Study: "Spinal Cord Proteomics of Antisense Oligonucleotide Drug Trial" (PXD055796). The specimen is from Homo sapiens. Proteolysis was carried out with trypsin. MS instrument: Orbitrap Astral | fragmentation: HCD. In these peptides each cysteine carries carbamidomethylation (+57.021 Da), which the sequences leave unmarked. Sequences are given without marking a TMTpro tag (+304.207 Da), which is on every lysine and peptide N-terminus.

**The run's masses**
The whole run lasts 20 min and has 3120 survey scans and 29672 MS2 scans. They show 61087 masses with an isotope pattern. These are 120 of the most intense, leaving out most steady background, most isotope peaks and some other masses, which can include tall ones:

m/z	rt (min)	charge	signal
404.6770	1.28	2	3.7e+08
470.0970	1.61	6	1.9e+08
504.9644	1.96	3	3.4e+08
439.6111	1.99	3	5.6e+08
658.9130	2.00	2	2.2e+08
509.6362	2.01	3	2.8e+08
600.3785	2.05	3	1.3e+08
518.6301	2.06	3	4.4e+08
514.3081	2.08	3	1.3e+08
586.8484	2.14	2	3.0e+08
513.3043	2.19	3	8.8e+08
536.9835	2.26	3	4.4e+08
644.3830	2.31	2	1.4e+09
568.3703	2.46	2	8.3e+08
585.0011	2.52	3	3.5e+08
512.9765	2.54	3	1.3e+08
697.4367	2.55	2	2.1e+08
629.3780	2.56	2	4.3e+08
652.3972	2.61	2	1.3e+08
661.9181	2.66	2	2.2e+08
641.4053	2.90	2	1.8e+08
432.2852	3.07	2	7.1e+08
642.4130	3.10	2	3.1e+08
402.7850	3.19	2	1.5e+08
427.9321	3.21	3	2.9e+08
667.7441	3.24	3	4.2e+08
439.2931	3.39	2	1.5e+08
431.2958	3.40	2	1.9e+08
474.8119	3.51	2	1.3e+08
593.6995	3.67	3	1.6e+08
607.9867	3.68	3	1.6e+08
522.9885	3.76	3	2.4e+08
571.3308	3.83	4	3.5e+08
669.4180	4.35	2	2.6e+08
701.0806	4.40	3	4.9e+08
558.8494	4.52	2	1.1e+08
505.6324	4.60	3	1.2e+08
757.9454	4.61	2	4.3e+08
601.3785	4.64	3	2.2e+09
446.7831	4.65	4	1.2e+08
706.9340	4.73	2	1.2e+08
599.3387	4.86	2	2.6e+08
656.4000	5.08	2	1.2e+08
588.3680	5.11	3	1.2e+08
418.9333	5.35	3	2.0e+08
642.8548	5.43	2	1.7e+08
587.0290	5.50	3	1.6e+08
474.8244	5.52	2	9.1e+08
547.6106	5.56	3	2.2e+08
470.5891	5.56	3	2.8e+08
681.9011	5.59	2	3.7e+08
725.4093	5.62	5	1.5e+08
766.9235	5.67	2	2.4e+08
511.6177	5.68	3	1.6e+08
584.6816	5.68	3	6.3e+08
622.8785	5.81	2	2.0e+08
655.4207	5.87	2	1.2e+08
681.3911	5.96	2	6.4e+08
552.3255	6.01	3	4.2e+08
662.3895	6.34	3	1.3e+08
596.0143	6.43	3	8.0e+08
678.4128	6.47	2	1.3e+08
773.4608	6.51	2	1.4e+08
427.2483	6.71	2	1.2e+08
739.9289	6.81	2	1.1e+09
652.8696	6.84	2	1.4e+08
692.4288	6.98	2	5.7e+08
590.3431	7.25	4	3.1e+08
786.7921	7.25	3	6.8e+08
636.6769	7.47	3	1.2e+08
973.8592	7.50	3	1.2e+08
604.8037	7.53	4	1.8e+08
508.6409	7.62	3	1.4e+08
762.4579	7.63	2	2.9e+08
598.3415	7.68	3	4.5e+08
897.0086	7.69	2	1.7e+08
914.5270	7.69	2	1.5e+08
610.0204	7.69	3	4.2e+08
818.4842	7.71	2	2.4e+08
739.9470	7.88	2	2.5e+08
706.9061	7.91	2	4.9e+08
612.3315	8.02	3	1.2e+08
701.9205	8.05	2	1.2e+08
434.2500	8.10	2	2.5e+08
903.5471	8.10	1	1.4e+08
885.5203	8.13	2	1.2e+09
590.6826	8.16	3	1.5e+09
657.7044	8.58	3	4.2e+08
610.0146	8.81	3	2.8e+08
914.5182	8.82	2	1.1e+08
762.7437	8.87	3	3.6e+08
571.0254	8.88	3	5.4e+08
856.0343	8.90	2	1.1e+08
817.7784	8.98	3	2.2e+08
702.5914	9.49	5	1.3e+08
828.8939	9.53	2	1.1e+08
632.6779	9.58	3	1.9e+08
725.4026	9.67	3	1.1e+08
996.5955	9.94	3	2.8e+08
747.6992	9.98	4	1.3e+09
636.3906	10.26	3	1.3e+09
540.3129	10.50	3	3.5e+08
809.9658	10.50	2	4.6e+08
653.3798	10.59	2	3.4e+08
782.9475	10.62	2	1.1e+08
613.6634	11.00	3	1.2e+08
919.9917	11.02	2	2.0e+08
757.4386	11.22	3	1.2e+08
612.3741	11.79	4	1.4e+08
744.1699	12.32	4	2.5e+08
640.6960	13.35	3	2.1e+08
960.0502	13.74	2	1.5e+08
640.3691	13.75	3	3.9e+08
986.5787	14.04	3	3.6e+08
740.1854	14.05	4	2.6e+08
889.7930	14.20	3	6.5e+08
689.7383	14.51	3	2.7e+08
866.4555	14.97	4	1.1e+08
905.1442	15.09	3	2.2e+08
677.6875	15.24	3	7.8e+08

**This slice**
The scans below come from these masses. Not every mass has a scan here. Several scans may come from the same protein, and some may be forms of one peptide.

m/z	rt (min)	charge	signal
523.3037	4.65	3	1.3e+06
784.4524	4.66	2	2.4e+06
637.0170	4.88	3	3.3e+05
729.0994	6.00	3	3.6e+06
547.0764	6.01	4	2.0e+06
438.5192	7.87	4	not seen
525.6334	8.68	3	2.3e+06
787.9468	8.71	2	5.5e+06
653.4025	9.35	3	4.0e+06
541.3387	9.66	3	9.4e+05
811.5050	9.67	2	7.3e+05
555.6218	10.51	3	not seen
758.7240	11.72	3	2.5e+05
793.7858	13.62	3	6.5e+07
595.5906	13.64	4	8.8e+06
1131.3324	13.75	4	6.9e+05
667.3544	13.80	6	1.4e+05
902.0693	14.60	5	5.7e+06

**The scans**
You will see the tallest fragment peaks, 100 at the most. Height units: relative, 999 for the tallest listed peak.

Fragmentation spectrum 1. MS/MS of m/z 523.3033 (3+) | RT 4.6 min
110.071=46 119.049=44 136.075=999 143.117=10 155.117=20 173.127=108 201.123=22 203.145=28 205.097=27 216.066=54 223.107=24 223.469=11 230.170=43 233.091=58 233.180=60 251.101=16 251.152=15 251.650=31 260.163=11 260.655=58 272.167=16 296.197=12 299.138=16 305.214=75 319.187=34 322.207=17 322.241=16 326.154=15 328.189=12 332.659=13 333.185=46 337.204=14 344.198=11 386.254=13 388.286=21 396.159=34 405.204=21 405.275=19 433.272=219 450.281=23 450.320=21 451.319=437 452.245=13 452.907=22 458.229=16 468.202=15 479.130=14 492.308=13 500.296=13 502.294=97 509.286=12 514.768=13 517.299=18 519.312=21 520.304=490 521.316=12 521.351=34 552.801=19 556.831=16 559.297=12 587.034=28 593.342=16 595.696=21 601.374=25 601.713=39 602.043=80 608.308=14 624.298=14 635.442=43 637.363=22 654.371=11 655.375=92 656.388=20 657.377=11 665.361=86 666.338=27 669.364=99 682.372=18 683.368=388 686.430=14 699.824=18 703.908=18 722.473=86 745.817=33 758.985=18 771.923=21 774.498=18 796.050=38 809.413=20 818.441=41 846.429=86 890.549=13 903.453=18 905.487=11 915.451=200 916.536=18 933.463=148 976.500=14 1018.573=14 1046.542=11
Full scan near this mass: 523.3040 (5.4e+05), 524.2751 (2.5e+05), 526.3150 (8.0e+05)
Likeliest peptide: QSYYSIAK [0.99]
Source protein: Cullin-associated NEDD8-dissociated protein 1 (CAND1, Q86VP6)
Explained peaks: 136.075 immonium Y | 520.304 b2 | 451.319 y1 | 683.368 b3 | 433.272 b1 | 915.451 b5-H2O | 933.463 b5 | 173.127 internal SI-CO | 502.294 b2-H2O | 655.375 a3 | 665.361 b3-H2O | 846.429 b4 | 722.473 y4 | 305.214 intact tag | 233.091 internal SY-H2O | 635.442 y3 | 666.338 b3-NH3 | 223.107 internal SY-CO | 201.123 internal SI | 405.275 a1 | 517.299 parent-H2O 3+ | 251.101 internal SY | 492.308 a2 | 1046.542 b6

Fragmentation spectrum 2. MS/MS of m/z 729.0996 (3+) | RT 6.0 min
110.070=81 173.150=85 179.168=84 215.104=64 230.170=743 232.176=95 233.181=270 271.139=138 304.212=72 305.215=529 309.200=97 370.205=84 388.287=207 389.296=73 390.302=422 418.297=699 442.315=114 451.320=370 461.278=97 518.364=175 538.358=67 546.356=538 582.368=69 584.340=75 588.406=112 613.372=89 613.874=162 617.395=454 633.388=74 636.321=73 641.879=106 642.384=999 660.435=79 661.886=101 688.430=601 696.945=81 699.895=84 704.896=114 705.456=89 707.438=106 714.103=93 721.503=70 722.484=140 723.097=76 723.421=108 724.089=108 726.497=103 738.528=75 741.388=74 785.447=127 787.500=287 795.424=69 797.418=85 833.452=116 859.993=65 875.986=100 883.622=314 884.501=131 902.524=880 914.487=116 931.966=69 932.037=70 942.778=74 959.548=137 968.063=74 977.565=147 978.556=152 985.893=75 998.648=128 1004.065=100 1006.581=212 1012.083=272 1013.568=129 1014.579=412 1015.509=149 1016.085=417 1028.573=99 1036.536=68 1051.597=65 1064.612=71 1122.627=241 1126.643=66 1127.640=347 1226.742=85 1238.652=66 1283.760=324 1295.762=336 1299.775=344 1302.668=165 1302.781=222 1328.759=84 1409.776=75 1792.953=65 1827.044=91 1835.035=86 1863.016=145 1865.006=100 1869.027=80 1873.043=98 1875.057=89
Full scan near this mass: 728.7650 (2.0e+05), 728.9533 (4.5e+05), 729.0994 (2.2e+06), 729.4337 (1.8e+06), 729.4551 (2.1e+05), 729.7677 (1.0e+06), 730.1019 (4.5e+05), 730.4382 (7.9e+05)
Likeliest peptide: LQAAVDGPMDKK [0.99]
Source protein: B-cell receptor-associated protein 31 (BCAP31, P51572)
Explained peaks: 642.384 y6 2+ | 902.524 b6 | 418.297 b1 | 688.430 b4 | 546.356 b2 | 305.215 intact tag | 617.395 b3 | 390.302 a1 | 451.320 y1 | 1283.760 y6 | 883.622 y2 | 787.500 b5 | 518.364 a2 | 1302.668 b10 | 613.874 y5 2+ | 271.139 internal QAA | 959.548 b7 | 884.501 y11 2+ | 998.648 y3 | 442.315 y2 2+ | 723.421 parent-NH3 3+ | 875.986 y11-NH3 2+ | 1226.742 y5 | 370.205 internal QAAV | 699.895 y7 2+ | 660.435 a4 | 723.097 parent-H2O 3+ | 215.104 internal VD

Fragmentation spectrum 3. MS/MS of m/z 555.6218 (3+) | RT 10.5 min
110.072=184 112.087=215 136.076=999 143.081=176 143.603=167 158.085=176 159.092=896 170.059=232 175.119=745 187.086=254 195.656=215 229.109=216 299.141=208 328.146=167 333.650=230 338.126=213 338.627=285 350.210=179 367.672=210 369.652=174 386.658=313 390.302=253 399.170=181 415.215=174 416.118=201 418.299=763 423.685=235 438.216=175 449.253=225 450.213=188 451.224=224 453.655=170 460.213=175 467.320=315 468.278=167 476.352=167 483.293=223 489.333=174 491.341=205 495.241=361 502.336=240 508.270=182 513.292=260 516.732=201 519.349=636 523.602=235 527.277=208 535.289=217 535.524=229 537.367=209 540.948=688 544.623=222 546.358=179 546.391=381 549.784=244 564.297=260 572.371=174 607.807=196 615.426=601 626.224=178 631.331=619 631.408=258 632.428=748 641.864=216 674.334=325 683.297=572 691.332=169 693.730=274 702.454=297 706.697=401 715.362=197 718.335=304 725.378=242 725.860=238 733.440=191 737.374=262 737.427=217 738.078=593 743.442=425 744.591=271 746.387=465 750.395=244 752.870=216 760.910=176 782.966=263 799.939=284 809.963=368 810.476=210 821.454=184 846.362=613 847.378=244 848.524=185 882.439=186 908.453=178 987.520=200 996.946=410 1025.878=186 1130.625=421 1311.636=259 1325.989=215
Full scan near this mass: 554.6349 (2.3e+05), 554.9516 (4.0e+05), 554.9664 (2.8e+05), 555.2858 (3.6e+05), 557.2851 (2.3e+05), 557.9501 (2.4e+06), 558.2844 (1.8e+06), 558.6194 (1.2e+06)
Likeliest peptide: LTLWYYSEER selected as M+1 [0.90]
Source protein: Extended synaptotagmin-1 (ESYT1, Q9BSJ8)
Explained peaks: 136.076 immonium Y | 159.092 immonium W | 418.299 b1 | 632.428 b3 | 175.119 y1 | 519.349 b2 | 846.362 y6 | 683.297 y5 | 390.302 a1 | 423.685 y6 2+ | 112.087 immonium R-NH3 | 516.732 y7 2+

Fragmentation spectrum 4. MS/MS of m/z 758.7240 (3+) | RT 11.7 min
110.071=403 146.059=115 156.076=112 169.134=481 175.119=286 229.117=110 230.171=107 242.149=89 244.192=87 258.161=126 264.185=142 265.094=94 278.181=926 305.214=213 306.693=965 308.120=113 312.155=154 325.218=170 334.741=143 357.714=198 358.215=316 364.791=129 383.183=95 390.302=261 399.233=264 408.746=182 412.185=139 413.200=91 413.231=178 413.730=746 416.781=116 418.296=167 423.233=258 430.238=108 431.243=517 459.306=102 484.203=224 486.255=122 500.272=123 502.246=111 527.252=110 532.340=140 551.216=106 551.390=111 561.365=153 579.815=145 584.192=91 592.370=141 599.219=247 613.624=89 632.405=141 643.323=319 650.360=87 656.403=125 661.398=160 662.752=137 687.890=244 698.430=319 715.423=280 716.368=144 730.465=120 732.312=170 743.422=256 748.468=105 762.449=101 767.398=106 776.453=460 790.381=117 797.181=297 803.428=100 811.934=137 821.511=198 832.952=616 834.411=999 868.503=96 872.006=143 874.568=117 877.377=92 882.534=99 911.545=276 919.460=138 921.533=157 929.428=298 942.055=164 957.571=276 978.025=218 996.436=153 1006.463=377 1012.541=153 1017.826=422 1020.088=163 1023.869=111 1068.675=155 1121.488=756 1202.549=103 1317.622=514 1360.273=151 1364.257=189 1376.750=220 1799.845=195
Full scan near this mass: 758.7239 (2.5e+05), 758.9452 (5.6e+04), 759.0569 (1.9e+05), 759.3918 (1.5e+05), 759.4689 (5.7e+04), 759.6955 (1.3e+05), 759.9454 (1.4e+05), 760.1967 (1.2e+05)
Likeliest peptide: IHGMTIPVDGDYFTFTR [0.99]
Source protein: Retinal dehydrogenase 2 (ALDH1A2, O94788)
Explained peaks: 834.411 y6 | 306.693 b3 2+ | 278.181 b2 2+ | 1121.488 y9 | 413.730 b5-H2O 2+ | 1317.622 y11 | 110.071 immonium H | 1006.463 y8 | 175.119 y1 | 715.423 a4 | 390.302 a1 | 423.233 y3 | 743.422 b4 | 484.203 internal PVDGD | 305.214 intact tag | 418.296 b1 | 312.155 internal PVD | 412.185 internal YFT | 1202.549 y10-H2O

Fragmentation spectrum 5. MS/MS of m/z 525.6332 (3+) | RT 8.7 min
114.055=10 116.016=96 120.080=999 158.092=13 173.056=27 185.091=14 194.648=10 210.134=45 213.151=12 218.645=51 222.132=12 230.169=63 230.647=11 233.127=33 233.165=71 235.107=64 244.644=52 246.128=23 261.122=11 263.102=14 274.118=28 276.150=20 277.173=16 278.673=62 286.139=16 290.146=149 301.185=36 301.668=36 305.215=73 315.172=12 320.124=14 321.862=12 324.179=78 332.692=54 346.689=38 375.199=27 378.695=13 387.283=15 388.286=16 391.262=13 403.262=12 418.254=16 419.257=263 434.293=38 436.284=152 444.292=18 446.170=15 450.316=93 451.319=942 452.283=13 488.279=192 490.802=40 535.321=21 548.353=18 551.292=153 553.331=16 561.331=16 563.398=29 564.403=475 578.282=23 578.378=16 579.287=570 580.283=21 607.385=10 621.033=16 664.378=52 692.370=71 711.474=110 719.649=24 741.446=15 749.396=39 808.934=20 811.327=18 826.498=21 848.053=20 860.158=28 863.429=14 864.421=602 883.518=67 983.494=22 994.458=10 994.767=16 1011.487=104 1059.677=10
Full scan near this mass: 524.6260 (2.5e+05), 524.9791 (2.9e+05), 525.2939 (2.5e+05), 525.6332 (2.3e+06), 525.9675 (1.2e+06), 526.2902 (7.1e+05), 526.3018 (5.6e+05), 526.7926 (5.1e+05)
Likeliest peptide: NCIGDFLK [0.99]
Source protein: Cullin-associated NEDD8-dissociated protein 1 (CAND1, Q86VP6)
Explained peaks: 120.080 immonium F | 451.319 y1 | 864.421 b5 | 579.287 b2 | 564.403 y2 | 419.257 b1 | 551.292 a2 | 711.474 y3 | 1011.487 b6 | 305.215 intact tag | 692.370 b3 | 883.518 y5 | 235.107 internal DF-CO | 664.378 a3 | 749.396 b4 | 434.293 y1-NH3 | 173.056 internal GD | 983.494 a6 | 826.498 y4 | 286.139 internal IGD | 446.170 internal CIGD | 320.124 internal GDF | 263.102 internal DF | 391.262 a1 | 994.458 b6-NH3

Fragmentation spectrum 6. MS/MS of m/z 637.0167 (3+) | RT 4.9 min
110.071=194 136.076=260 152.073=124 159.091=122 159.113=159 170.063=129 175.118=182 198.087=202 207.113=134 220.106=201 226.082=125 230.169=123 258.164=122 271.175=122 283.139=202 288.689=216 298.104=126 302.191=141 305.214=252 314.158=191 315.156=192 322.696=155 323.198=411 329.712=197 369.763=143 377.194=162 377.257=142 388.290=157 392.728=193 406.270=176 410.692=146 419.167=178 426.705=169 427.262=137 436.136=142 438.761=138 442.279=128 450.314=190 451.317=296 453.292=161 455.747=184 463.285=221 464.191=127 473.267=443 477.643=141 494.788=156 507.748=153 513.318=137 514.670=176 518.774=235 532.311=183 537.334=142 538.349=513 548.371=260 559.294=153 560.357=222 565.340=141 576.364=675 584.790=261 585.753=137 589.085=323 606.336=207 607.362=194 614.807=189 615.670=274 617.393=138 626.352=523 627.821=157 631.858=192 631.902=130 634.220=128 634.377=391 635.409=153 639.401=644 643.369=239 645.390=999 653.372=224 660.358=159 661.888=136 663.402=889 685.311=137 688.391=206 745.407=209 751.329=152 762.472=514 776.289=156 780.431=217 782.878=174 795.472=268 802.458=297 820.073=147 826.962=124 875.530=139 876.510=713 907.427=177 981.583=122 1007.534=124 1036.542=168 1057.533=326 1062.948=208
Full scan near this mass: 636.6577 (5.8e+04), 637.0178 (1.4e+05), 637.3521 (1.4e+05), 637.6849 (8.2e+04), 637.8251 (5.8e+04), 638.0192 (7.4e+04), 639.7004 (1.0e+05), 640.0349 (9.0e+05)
Likeliest peptide: TGISVNCAYTSK [0.99]
Source protein: Plasma membrane calcium-transporting ATPase 1 (ATP2B1, P20020)
Explained peaks: 645.390 b4-H2O | 663.402 b4 | 876.510 b6 | 576.364 b3 | 639.401 y3 | 762.472 b5 | 538.349 y2 | 802.458 y4 | 451.317 y1 | 136.076 immonium Y | 548.371 a3 | 305.214 intact tag | 463.285 b2 | 392.728 y4-H2O 2+ | 406.270 b1 | 1036.542 b7 | 635.409 a4

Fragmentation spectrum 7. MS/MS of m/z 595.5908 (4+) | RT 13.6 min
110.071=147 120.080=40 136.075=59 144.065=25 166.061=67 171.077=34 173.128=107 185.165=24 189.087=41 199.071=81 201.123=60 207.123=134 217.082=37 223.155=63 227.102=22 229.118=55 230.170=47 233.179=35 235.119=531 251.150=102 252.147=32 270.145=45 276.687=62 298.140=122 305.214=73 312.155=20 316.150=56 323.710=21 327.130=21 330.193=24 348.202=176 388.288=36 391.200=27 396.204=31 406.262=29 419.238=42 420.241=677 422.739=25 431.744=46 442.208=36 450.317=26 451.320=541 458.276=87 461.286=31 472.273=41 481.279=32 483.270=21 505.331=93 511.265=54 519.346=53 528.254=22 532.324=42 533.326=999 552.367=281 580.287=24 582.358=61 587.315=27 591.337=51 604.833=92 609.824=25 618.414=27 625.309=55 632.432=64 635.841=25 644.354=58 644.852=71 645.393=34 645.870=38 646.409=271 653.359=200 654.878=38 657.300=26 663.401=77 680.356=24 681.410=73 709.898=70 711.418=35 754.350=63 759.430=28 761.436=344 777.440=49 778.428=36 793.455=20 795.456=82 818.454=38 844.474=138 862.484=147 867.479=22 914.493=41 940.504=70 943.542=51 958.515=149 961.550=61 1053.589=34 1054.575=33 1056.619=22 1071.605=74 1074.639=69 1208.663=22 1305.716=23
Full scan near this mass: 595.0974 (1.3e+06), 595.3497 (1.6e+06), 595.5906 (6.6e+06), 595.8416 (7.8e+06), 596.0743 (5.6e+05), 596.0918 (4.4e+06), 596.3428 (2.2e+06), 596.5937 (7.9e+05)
Likeliest peptide: DLLDTVLPHLYNETK [0.99]
Source protein: Cullin-associated NEDD8-dissociated protein 1 (CAND1, Q86VP6)
Explained peaks: 533.326 b2 | 420.241 b1 | 451.320 y1 | 235.119 internal PH | 761.436 b4 | 552.367 y2 | 646.409 b3 | 653.359 y8 2+ | 348.202 internal LPH | 958.515 y5 | 110.071 immonium H | 862.484 b5 | 844.474 b5-H2O | 207.123 internal PH-CO | 298.140 internal DTV-H2O | 173.128 internal TV-CO | 251.150 internal HL | 505.331 a2 | 604.833 y7 2+ | 795.456 y4 | 199.071 internal DT-H2O | 663.401 y3-H2O | 1071.605 y6 | 681.410 y3 | 305.214 intact tag | 644.852 y8-NH3 2+ | 940.504 y5-H2O | 709.898 y9 2+ | 1074.639 b7 | 223.155 internal HL-CO | 754.350 internal PHLYNE | 276.687 y2 2+ | 961.550 b6 | 201.123 internal TV | 136.075 immonium Y | 644.354 y8-H2O 2+ | 316.150 internal DTV | 229.118 internal LD | 625.309 internal PHLYN | 511.265 internal PHLY | 943.542 b6-H2O | 591.337 parent-NH3 4+ | 777.440 y4-H2O | 189.087 internal DT-CO | 914.493 b13 2+ | 654.878 b9 2+ | 645.870 b9-H2O 2+ | 217.082 internal DT | 778.428 y4-NH3 | 711.418 b10 2+ | 1053.589 y6-H2O | 1054.575 y6-NH3 | 461.286 internal LPHL | 759.430 y10 2+ | 618.414 a3 | 391.200 internal LYN | 1305.716 y8 | 867.479 y12 2+ | 1056.619 b7-H2O | 528.254 internal HLYN | 1208.663 y7

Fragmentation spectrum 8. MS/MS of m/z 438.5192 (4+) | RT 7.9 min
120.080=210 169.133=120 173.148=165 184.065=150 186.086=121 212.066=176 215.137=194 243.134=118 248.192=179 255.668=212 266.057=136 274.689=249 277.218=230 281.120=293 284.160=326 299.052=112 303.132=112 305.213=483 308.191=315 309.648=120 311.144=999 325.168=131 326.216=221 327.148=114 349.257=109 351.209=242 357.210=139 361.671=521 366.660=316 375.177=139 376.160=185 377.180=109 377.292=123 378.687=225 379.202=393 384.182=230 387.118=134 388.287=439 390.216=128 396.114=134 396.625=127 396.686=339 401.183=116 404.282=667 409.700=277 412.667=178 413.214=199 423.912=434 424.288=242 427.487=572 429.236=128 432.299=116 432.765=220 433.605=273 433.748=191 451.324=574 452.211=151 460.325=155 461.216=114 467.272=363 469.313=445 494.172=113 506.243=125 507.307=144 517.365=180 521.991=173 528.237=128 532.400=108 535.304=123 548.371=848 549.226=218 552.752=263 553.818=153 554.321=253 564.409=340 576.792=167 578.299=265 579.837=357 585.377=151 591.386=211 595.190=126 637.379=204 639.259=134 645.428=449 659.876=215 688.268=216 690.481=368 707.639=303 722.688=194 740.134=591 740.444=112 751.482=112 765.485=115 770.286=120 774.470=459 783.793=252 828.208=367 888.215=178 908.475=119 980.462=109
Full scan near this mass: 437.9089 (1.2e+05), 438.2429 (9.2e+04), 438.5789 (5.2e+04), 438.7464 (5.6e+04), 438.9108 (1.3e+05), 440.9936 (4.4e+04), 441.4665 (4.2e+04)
Likeliest peptide: VLQEITSQPK [0.99]
Source protein: Cullin-associated NEDD8-dissociated protein 1 (CAND1, Q86VP6)
Explained peaks: 548.371 y2 | 404.282 b1 | 451.324 y1 | 305.213 intact tag | 774.470 b4 | 645.428 b3 | 274.689 y2 2+ | 432.765 y5 2+ | 517.365 b2 | 553.818 y7 2+

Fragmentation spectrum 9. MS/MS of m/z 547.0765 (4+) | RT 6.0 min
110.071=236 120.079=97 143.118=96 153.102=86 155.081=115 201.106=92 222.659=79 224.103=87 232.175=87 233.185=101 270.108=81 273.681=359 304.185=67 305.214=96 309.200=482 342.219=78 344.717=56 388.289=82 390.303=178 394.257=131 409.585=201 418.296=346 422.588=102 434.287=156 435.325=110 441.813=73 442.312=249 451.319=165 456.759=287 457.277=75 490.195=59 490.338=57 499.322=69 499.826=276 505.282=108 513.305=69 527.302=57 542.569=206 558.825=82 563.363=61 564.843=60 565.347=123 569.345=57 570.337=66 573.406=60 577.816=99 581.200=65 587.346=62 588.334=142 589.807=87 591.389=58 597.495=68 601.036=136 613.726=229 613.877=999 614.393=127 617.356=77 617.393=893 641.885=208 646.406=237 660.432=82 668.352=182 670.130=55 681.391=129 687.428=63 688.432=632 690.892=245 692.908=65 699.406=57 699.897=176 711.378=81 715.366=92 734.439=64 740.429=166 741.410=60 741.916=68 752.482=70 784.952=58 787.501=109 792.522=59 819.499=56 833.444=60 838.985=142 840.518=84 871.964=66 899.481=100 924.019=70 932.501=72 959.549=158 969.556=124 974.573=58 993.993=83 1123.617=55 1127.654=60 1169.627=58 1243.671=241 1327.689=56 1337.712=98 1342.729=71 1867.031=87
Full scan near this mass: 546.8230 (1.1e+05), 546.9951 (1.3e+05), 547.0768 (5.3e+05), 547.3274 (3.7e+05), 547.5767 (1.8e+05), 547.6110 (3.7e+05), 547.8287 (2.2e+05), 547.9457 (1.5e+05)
The same neutral mass as scan 2, at another charge and at about the same time. Recurring here: scan 2's b3, b4, b5, b7, y1, y2 2+, y5 2+ and y7 2+.
Likeliest peptide: LQAAVDGPMDKK [0.99]
Source protein: B-cell receptor-associated protein 31 (BCAP31, P51572)
Explained peaks: 613.877 y5 2+ | 617.393 b3 | 688.432 b4 | 418.296 b1 | 499.826 y3 2+ | 442.312 y2 2+ | 690.892 y7-H2O 2+ | 542.569 parent-H2O 4+ | 409.585 y5 3+ | 390.303 a1 | 699.897 y7 2+ | 740.429 y8-H2O 2+ | 451.319 y1 | 959.549 b7 | 434.287 y1-NH3 | 565.347 y4 2+ | 787.501 b5 | 305.214 intact tag | 660.432 a4 | 270.108 internal DGP | 784.952 y9 2+ | 1169.627 b9-H2O

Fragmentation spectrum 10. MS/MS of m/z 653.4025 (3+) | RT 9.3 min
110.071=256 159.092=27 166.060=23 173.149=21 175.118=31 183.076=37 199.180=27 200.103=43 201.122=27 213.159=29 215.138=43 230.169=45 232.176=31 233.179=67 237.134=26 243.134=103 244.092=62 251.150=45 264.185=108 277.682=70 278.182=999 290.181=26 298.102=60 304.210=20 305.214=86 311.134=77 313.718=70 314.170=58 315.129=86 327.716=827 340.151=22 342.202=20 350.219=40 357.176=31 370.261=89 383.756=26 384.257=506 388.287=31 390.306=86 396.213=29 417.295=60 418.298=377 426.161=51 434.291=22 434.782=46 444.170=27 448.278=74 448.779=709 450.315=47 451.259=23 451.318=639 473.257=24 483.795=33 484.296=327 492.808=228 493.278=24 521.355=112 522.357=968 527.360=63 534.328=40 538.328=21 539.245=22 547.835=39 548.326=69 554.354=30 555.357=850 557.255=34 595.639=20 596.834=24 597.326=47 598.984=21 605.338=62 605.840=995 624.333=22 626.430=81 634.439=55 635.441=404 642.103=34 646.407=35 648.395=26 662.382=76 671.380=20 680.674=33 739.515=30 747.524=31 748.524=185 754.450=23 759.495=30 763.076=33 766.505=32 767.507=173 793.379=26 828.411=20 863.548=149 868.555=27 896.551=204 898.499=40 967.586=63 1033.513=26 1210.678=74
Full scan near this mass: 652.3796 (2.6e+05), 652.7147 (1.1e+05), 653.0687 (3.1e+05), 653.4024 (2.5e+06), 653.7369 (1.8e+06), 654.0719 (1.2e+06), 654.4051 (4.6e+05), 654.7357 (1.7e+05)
Likeliest peptide: IHVLEAQDLIAK [0.99]
Source protein: Extended synaptotagmin-1 (ESYT1, Q9BSJ8)
Explained peaks: 278.182 b2 2+ | 605.840 b8 2+ | 522.357 y2 | 555.357 b2 | 327.716 b3 2+ | 448.779 b5 2+ | 451.318 y1 | 384.257 b4 2+ | 635.441 y3 | 418.298 b1 | 484.296 b6 2+ | 110.071 immonium H | 896.551 b5 | 748.524 y4 | 767.507 b4 | 863.548 y5 | 243.134 internal LE | 315.129 internal AQD | 305.214 intact tag | 390.306 a1 | 626.430 a3 | 662.382 b9 2+ | 1210.678 b8 | 548.326 b7 2+ | 967.586 b6 | 527.360 a2 | 244.092 internal QD | 314.170 internal LEA | 597.326 b8-NH3 2+ | 215.138 internal LE-CO | 200.103 internal AQ | 350.219 internal HVL | 357.176 internal QDL | 739.515 a4 | 213.159 internal VL | 868.555 a5 | 444.170 internal EAQD | 237.134 internal HV | 596.834 b8-H2O 2+ | 434.291 y1-NH3 | 342.202 internal VLE

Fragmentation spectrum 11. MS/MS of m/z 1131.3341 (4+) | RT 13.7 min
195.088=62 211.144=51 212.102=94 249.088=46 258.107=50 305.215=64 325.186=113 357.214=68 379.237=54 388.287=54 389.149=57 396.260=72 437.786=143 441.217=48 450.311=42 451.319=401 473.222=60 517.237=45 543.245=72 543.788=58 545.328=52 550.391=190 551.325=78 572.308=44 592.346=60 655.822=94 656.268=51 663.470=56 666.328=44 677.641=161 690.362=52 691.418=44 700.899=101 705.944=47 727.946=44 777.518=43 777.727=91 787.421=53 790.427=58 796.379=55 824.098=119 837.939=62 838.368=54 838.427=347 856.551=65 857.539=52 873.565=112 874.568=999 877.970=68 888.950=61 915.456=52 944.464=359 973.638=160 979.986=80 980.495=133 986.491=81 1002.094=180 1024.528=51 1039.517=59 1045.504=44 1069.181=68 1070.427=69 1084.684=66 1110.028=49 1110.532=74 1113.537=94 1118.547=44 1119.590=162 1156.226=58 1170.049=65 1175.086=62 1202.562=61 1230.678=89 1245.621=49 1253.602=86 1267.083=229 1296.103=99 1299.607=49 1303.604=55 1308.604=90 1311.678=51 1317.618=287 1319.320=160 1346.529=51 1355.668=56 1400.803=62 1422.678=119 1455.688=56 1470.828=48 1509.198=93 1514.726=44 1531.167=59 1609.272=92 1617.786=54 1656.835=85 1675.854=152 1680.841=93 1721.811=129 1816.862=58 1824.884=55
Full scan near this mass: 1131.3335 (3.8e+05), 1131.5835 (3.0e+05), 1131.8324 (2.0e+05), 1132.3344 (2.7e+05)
Likeliest peptide: QTRPVQSWLCDPDAMEQGETPLTM(+15.99)LQSQVPNIVK selected as M+1 [0.95]
Source protein: Cullin-associated NEDD8-dissociated protein 1 (CAND1, Q86VP6)
Explained peaks: 874.568 y5 | 451.319 y1 | 944.464 b13 2+ | 838.427 b11 2+ | 1317.618 b20 2+ | 1267.083 b19 2+ | 550.391 y2 | 973.638 y6 | 1675.854 b11 | 437.786 y5 2+ | 980.495 b14 2+ M+1 | 1422.678 b22 2+ | 325.186 internal PVQ | 700.899 b9 2+ | 212.102 internal PN | 1609.272 y26-NH3 2+ | 1308.604 b20-H2O 2+ | 979.986 b14 2+ | 551.325 b7 2+ | 1110.532 b16 2+ M+1 | 1084.684 y7-NH3 | 305.215 intact tag | 1400.803 b9 | 1202.562 b18 2+ | 389.149 internal LCD | 663.470 y3 | 1617.786 y26 2+ | 857.539 y5-NH3 | 211.144 internal PL | 258.107 internal EQ | 1110.028 b16 2+ | 249.088 internal TM(+15.99) | 1045.504 b15 2+ | 572.308 internal PLTM(+15.99)L | 777.518 y4

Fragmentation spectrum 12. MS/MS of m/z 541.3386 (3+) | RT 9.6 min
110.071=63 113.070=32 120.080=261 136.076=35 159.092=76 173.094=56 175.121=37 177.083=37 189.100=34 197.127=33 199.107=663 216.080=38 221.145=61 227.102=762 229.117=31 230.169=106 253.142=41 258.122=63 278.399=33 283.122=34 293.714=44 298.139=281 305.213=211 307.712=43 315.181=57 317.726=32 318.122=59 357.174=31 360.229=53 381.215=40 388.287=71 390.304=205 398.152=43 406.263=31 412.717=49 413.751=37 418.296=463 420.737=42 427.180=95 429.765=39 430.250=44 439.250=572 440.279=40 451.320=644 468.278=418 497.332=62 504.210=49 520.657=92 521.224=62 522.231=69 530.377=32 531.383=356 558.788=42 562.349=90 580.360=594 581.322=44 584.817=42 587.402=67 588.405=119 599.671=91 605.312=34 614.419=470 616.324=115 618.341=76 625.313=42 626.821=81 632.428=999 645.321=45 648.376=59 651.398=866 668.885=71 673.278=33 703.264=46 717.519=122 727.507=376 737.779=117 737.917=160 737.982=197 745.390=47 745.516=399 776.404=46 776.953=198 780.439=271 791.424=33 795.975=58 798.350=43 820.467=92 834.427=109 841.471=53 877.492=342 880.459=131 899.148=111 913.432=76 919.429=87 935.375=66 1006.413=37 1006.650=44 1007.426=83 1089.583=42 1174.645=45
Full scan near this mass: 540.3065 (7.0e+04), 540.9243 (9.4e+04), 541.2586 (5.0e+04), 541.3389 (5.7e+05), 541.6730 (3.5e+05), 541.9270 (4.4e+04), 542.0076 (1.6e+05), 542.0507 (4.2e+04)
Likeliest peptide: LLTIPEAEK [0.99]
Source protein: Cullin-associated NEDD8-dissociated protein 1 (CAND1, Q86VP6)
Explained peaks: 632.428 b3 | 651.398 y3 | 227.102 internal PE | 199.107 internal PE-CO | 451.320 y1 | 580.360 y2 | 439.250 y5 2+ | 614.419 b3-H2O | 418.296 b1 | 745.516 b4 | 727.507 b4-H2O | 531.383 b2 | 877.492 y5 | 298.139 internal PEA | 780.439 y4 | 305.213 intact tag | 390.304 a1 | 717.519 a4 | 427.180 internal PEAE | 562.349 y2-H2O | 430.250 y5-H2O 2+

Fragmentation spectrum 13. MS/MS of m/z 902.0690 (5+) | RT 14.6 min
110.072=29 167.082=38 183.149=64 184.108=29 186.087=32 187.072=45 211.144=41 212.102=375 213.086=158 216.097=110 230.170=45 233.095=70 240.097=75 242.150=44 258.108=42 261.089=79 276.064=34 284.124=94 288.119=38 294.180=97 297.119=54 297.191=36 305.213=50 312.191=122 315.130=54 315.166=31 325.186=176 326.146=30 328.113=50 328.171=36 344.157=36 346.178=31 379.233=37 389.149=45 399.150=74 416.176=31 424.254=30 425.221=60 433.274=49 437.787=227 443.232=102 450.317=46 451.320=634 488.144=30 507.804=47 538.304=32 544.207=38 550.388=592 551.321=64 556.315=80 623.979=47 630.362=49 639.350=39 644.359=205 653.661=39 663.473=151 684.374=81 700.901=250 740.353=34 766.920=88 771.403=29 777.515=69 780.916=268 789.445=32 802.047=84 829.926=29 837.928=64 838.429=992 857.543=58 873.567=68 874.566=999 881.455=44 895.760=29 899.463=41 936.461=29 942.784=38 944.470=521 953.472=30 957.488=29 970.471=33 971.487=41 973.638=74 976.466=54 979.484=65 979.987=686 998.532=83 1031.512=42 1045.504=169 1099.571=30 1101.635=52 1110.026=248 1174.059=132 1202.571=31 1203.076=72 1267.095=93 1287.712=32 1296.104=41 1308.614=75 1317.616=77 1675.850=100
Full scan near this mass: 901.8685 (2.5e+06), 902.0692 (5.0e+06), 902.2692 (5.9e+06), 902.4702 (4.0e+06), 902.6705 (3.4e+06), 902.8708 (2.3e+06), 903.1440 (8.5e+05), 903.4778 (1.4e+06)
Likeliest peptide: QTRPVQSWLCDPDAMEQGETPLTMLQSQVPNIVK selected as M+1 [0.98]
Source protein: Cullin-associated NEDD8-dissociated protein 1 (CAND1, Q86VP6)
Explained peaks: 874.566 y5 | 838.429 b11 2+ | 979.987 b14 2+ | 451.320 y1 | 550.388 y2 | 944.470 b13 2+ | 212.102 internal PN | 780.916 b10 2+ | 700.901 b9 2+ | 1110.026 b16 2+ | 437.787 y5 2+ | 644.359 b8 2+ | 325.186 internal PVQ | 1045.504 b15 2+ | 213.086 internal DP | 663.473 y3 | 1174.059 b17 2+ | 312.191 internal TPL | 216.097 internal QS | 443.232 internal PLTM | 1675.850 b11 | 294.180 internal TPL-H2O | 284.124 internal PDA | 1267.095 b19 2+ | 684.374 internal PLTMLQ | 556.315 internal PLTML | 261.089 internal ME | 1317.616 b20 2+ | 1308.614 b20-H2O 2+ | 240.097 internal EQ-H2O | 973.638 y6 | 399.150 internal DPDA | 1203.076 b18 2+ M+1 | 233.095 internal TM | 777.515 y4 | 551.321 b7 2+ | 183.149 internal PL-CO | 857.543 y5-NH3 | 297.119 internal EQG-H2O | 315.130 internal EQG | 1101.635 b7 | 305.213 intact tag | 328.113 internal DPD | 433.274 b1 | 507.804 b6 2+ | 187.072 internal DA | 389.149 internal LCD | 242.150 internal LQ | 258.108 internal EQ | 211.144 internal PL | 288.119 internal GET | 544.207 internal PDAME | 328.171 internal LTM-H2O | 344.157 internal QSQ | 276.064 internal CD | 1287.712 b8 | 186.087 internal QG | 416.176 internal QGET | 1202.571 b18 2+ | 346.178 internal LTM | 315.166 internal VQS | 424.254 internal VPNI | 488.144 internal CDPD | 326.146 internal QSQ-H2O | 184.108 internal PN-CO

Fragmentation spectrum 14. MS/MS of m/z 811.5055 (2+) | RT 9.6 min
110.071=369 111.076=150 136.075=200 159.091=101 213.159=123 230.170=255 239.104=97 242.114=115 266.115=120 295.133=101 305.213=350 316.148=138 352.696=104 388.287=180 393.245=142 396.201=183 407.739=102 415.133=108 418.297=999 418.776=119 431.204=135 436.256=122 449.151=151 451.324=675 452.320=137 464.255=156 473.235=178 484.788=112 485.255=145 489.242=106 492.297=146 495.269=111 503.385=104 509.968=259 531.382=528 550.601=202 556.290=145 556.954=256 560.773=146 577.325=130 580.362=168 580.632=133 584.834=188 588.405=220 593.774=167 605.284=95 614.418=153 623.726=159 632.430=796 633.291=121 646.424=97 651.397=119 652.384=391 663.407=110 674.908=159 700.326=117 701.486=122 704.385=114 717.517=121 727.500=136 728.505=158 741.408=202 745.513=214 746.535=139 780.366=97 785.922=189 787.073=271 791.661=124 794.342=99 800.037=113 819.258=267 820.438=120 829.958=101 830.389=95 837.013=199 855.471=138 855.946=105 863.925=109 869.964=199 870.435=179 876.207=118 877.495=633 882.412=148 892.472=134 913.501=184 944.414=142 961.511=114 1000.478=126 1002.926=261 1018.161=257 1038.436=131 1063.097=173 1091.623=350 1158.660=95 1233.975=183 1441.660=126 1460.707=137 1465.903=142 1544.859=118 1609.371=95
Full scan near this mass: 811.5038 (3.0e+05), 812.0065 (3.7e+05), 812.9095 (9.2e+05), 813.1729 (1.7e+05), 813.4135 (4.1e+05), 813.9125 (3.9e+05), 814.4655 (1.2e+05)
Same neutral mass as scan 12, at another charge and at about the same time. Recurring here: scan 12's b1, b2, b3, b4, y1, y2, y3 and y5.
Likeliest peptide: LLTIPEAEK [0.99]
Source protein: Cullin-associated NEDD8-dissociated protein 1 (CAND1, Q86VP6)
Explained peaks: 418.297 b1 | 632.430 b3 | 451.324 y1 | 877.495 y5 | 531.382 b2 | 305.213 intact tag | 1091.623 y7 | 745.513 b4 | 580.362 y2 | 614.418 b3-H2O | 727.500 b4-H2O | 717.517 a4 | 651.397 y3 | 503.385 a2

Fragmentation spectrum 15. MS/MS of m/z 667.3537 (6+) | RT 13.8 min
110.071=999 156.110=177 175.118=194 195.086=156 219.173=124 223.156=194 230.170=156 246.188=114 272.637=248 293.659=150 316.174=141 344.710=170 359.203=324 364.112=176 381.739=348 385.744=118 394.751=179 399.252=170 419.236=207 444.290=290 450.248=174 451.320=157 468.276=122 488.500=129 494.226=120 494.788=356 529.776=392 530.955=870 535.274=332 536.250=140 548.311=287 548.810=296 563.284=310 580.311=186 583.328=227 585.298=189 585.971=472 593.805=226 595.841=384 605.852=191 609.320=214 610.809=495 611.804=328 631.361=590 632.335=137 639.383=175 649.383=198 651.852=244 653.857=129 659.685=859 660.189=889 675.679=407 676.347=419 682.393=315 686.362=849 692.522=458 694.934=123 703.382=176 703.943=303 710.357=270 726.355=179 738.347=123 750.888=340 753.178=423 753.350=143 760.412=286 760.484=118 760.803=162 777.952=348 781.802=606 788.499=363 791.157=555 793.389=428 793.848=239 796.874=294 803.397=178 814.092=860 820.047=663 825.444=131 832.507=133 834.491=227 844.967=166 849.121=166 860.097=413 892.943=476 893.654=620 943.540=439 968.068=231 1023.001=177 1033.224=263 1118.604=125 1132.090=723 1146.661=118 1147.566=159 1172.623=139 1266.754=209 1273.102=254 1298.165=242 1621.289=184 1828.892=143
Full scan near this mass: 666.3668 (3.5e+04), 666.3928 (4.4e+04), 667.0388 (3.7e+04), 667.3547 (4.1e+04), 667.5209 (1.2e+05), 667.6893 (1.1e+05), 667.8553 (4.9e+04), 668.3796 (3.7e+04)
Likeliest peptide: unidentified

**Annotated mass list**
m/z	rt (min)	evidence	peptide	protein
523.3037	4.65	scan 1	QSYYSIAK	CAND1
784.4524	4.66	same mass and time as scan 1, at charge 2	QSYYSIAK	CAND1
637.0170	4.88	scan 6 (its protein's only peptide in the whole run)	TGISVNCAYTSK	ATP2B1 (rests on one peptide)
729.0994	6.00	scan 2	LQAAVDGPMDKK	BCAP31
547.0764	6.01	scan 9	LQAAVDGPMDKK	BCAP31
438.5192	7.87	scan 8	VLQEITSQPK	CAND1
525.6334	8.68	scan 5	NCIGDFLK	CAND1
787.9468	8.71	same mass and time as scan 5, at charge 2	NCIGDFLK	CAND1
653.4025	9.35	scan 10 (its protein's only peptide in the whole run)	IHVLEAQDLIAK	ESYT1 (rests on one peptide)
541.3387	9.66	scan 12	LLTIPEAEK	CAND1
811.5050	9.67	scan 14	LLTIPEAEK	CAND1
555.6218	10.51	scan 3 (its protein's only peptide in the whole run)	LTLWYYSEER selected as M+1	ESYT1 (rests on one peptide)
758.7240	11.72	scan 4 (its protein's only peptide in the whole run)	IHGMTIPVDGDYFTFTR	ALDH1A2 (rests on one peptide)
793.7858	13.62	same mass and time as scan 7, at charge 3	DLLDTVLPHLYNETK	CAND1
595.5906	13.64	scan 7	DLLDTVLPHLYNETK	CAND1
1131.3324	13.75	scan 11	QTRPVQSWLCDPDAMEQGETPLTM(+15.99)LQSQVPNIVK selected as M+1	CAND1
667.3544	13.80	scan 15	not assigned	-
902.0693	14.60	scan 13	QTRPVQSWLCDPDAMEQGETPLTMLQSQVPNIVK selected as M+1	CAND1

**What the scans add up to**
- Scans 1, 5, 7, 8, 11, 12, 13 and 14: 6 peptides of Cullin-associated NEDD8-dissociated protein 1 (CAND1, Q86VP6). These scans cover residues 404-437, 794-801, 895-904, 1006-1013, 1043-1057 and 1183-1191 of its 1230 residues.
- Scans 3 and 10: 2 peptides of Extended synaptotagmin-1 (ESYT1, Q9BSJ8). These scans cover residues 651-662 and 977-986 of its 1104 residues.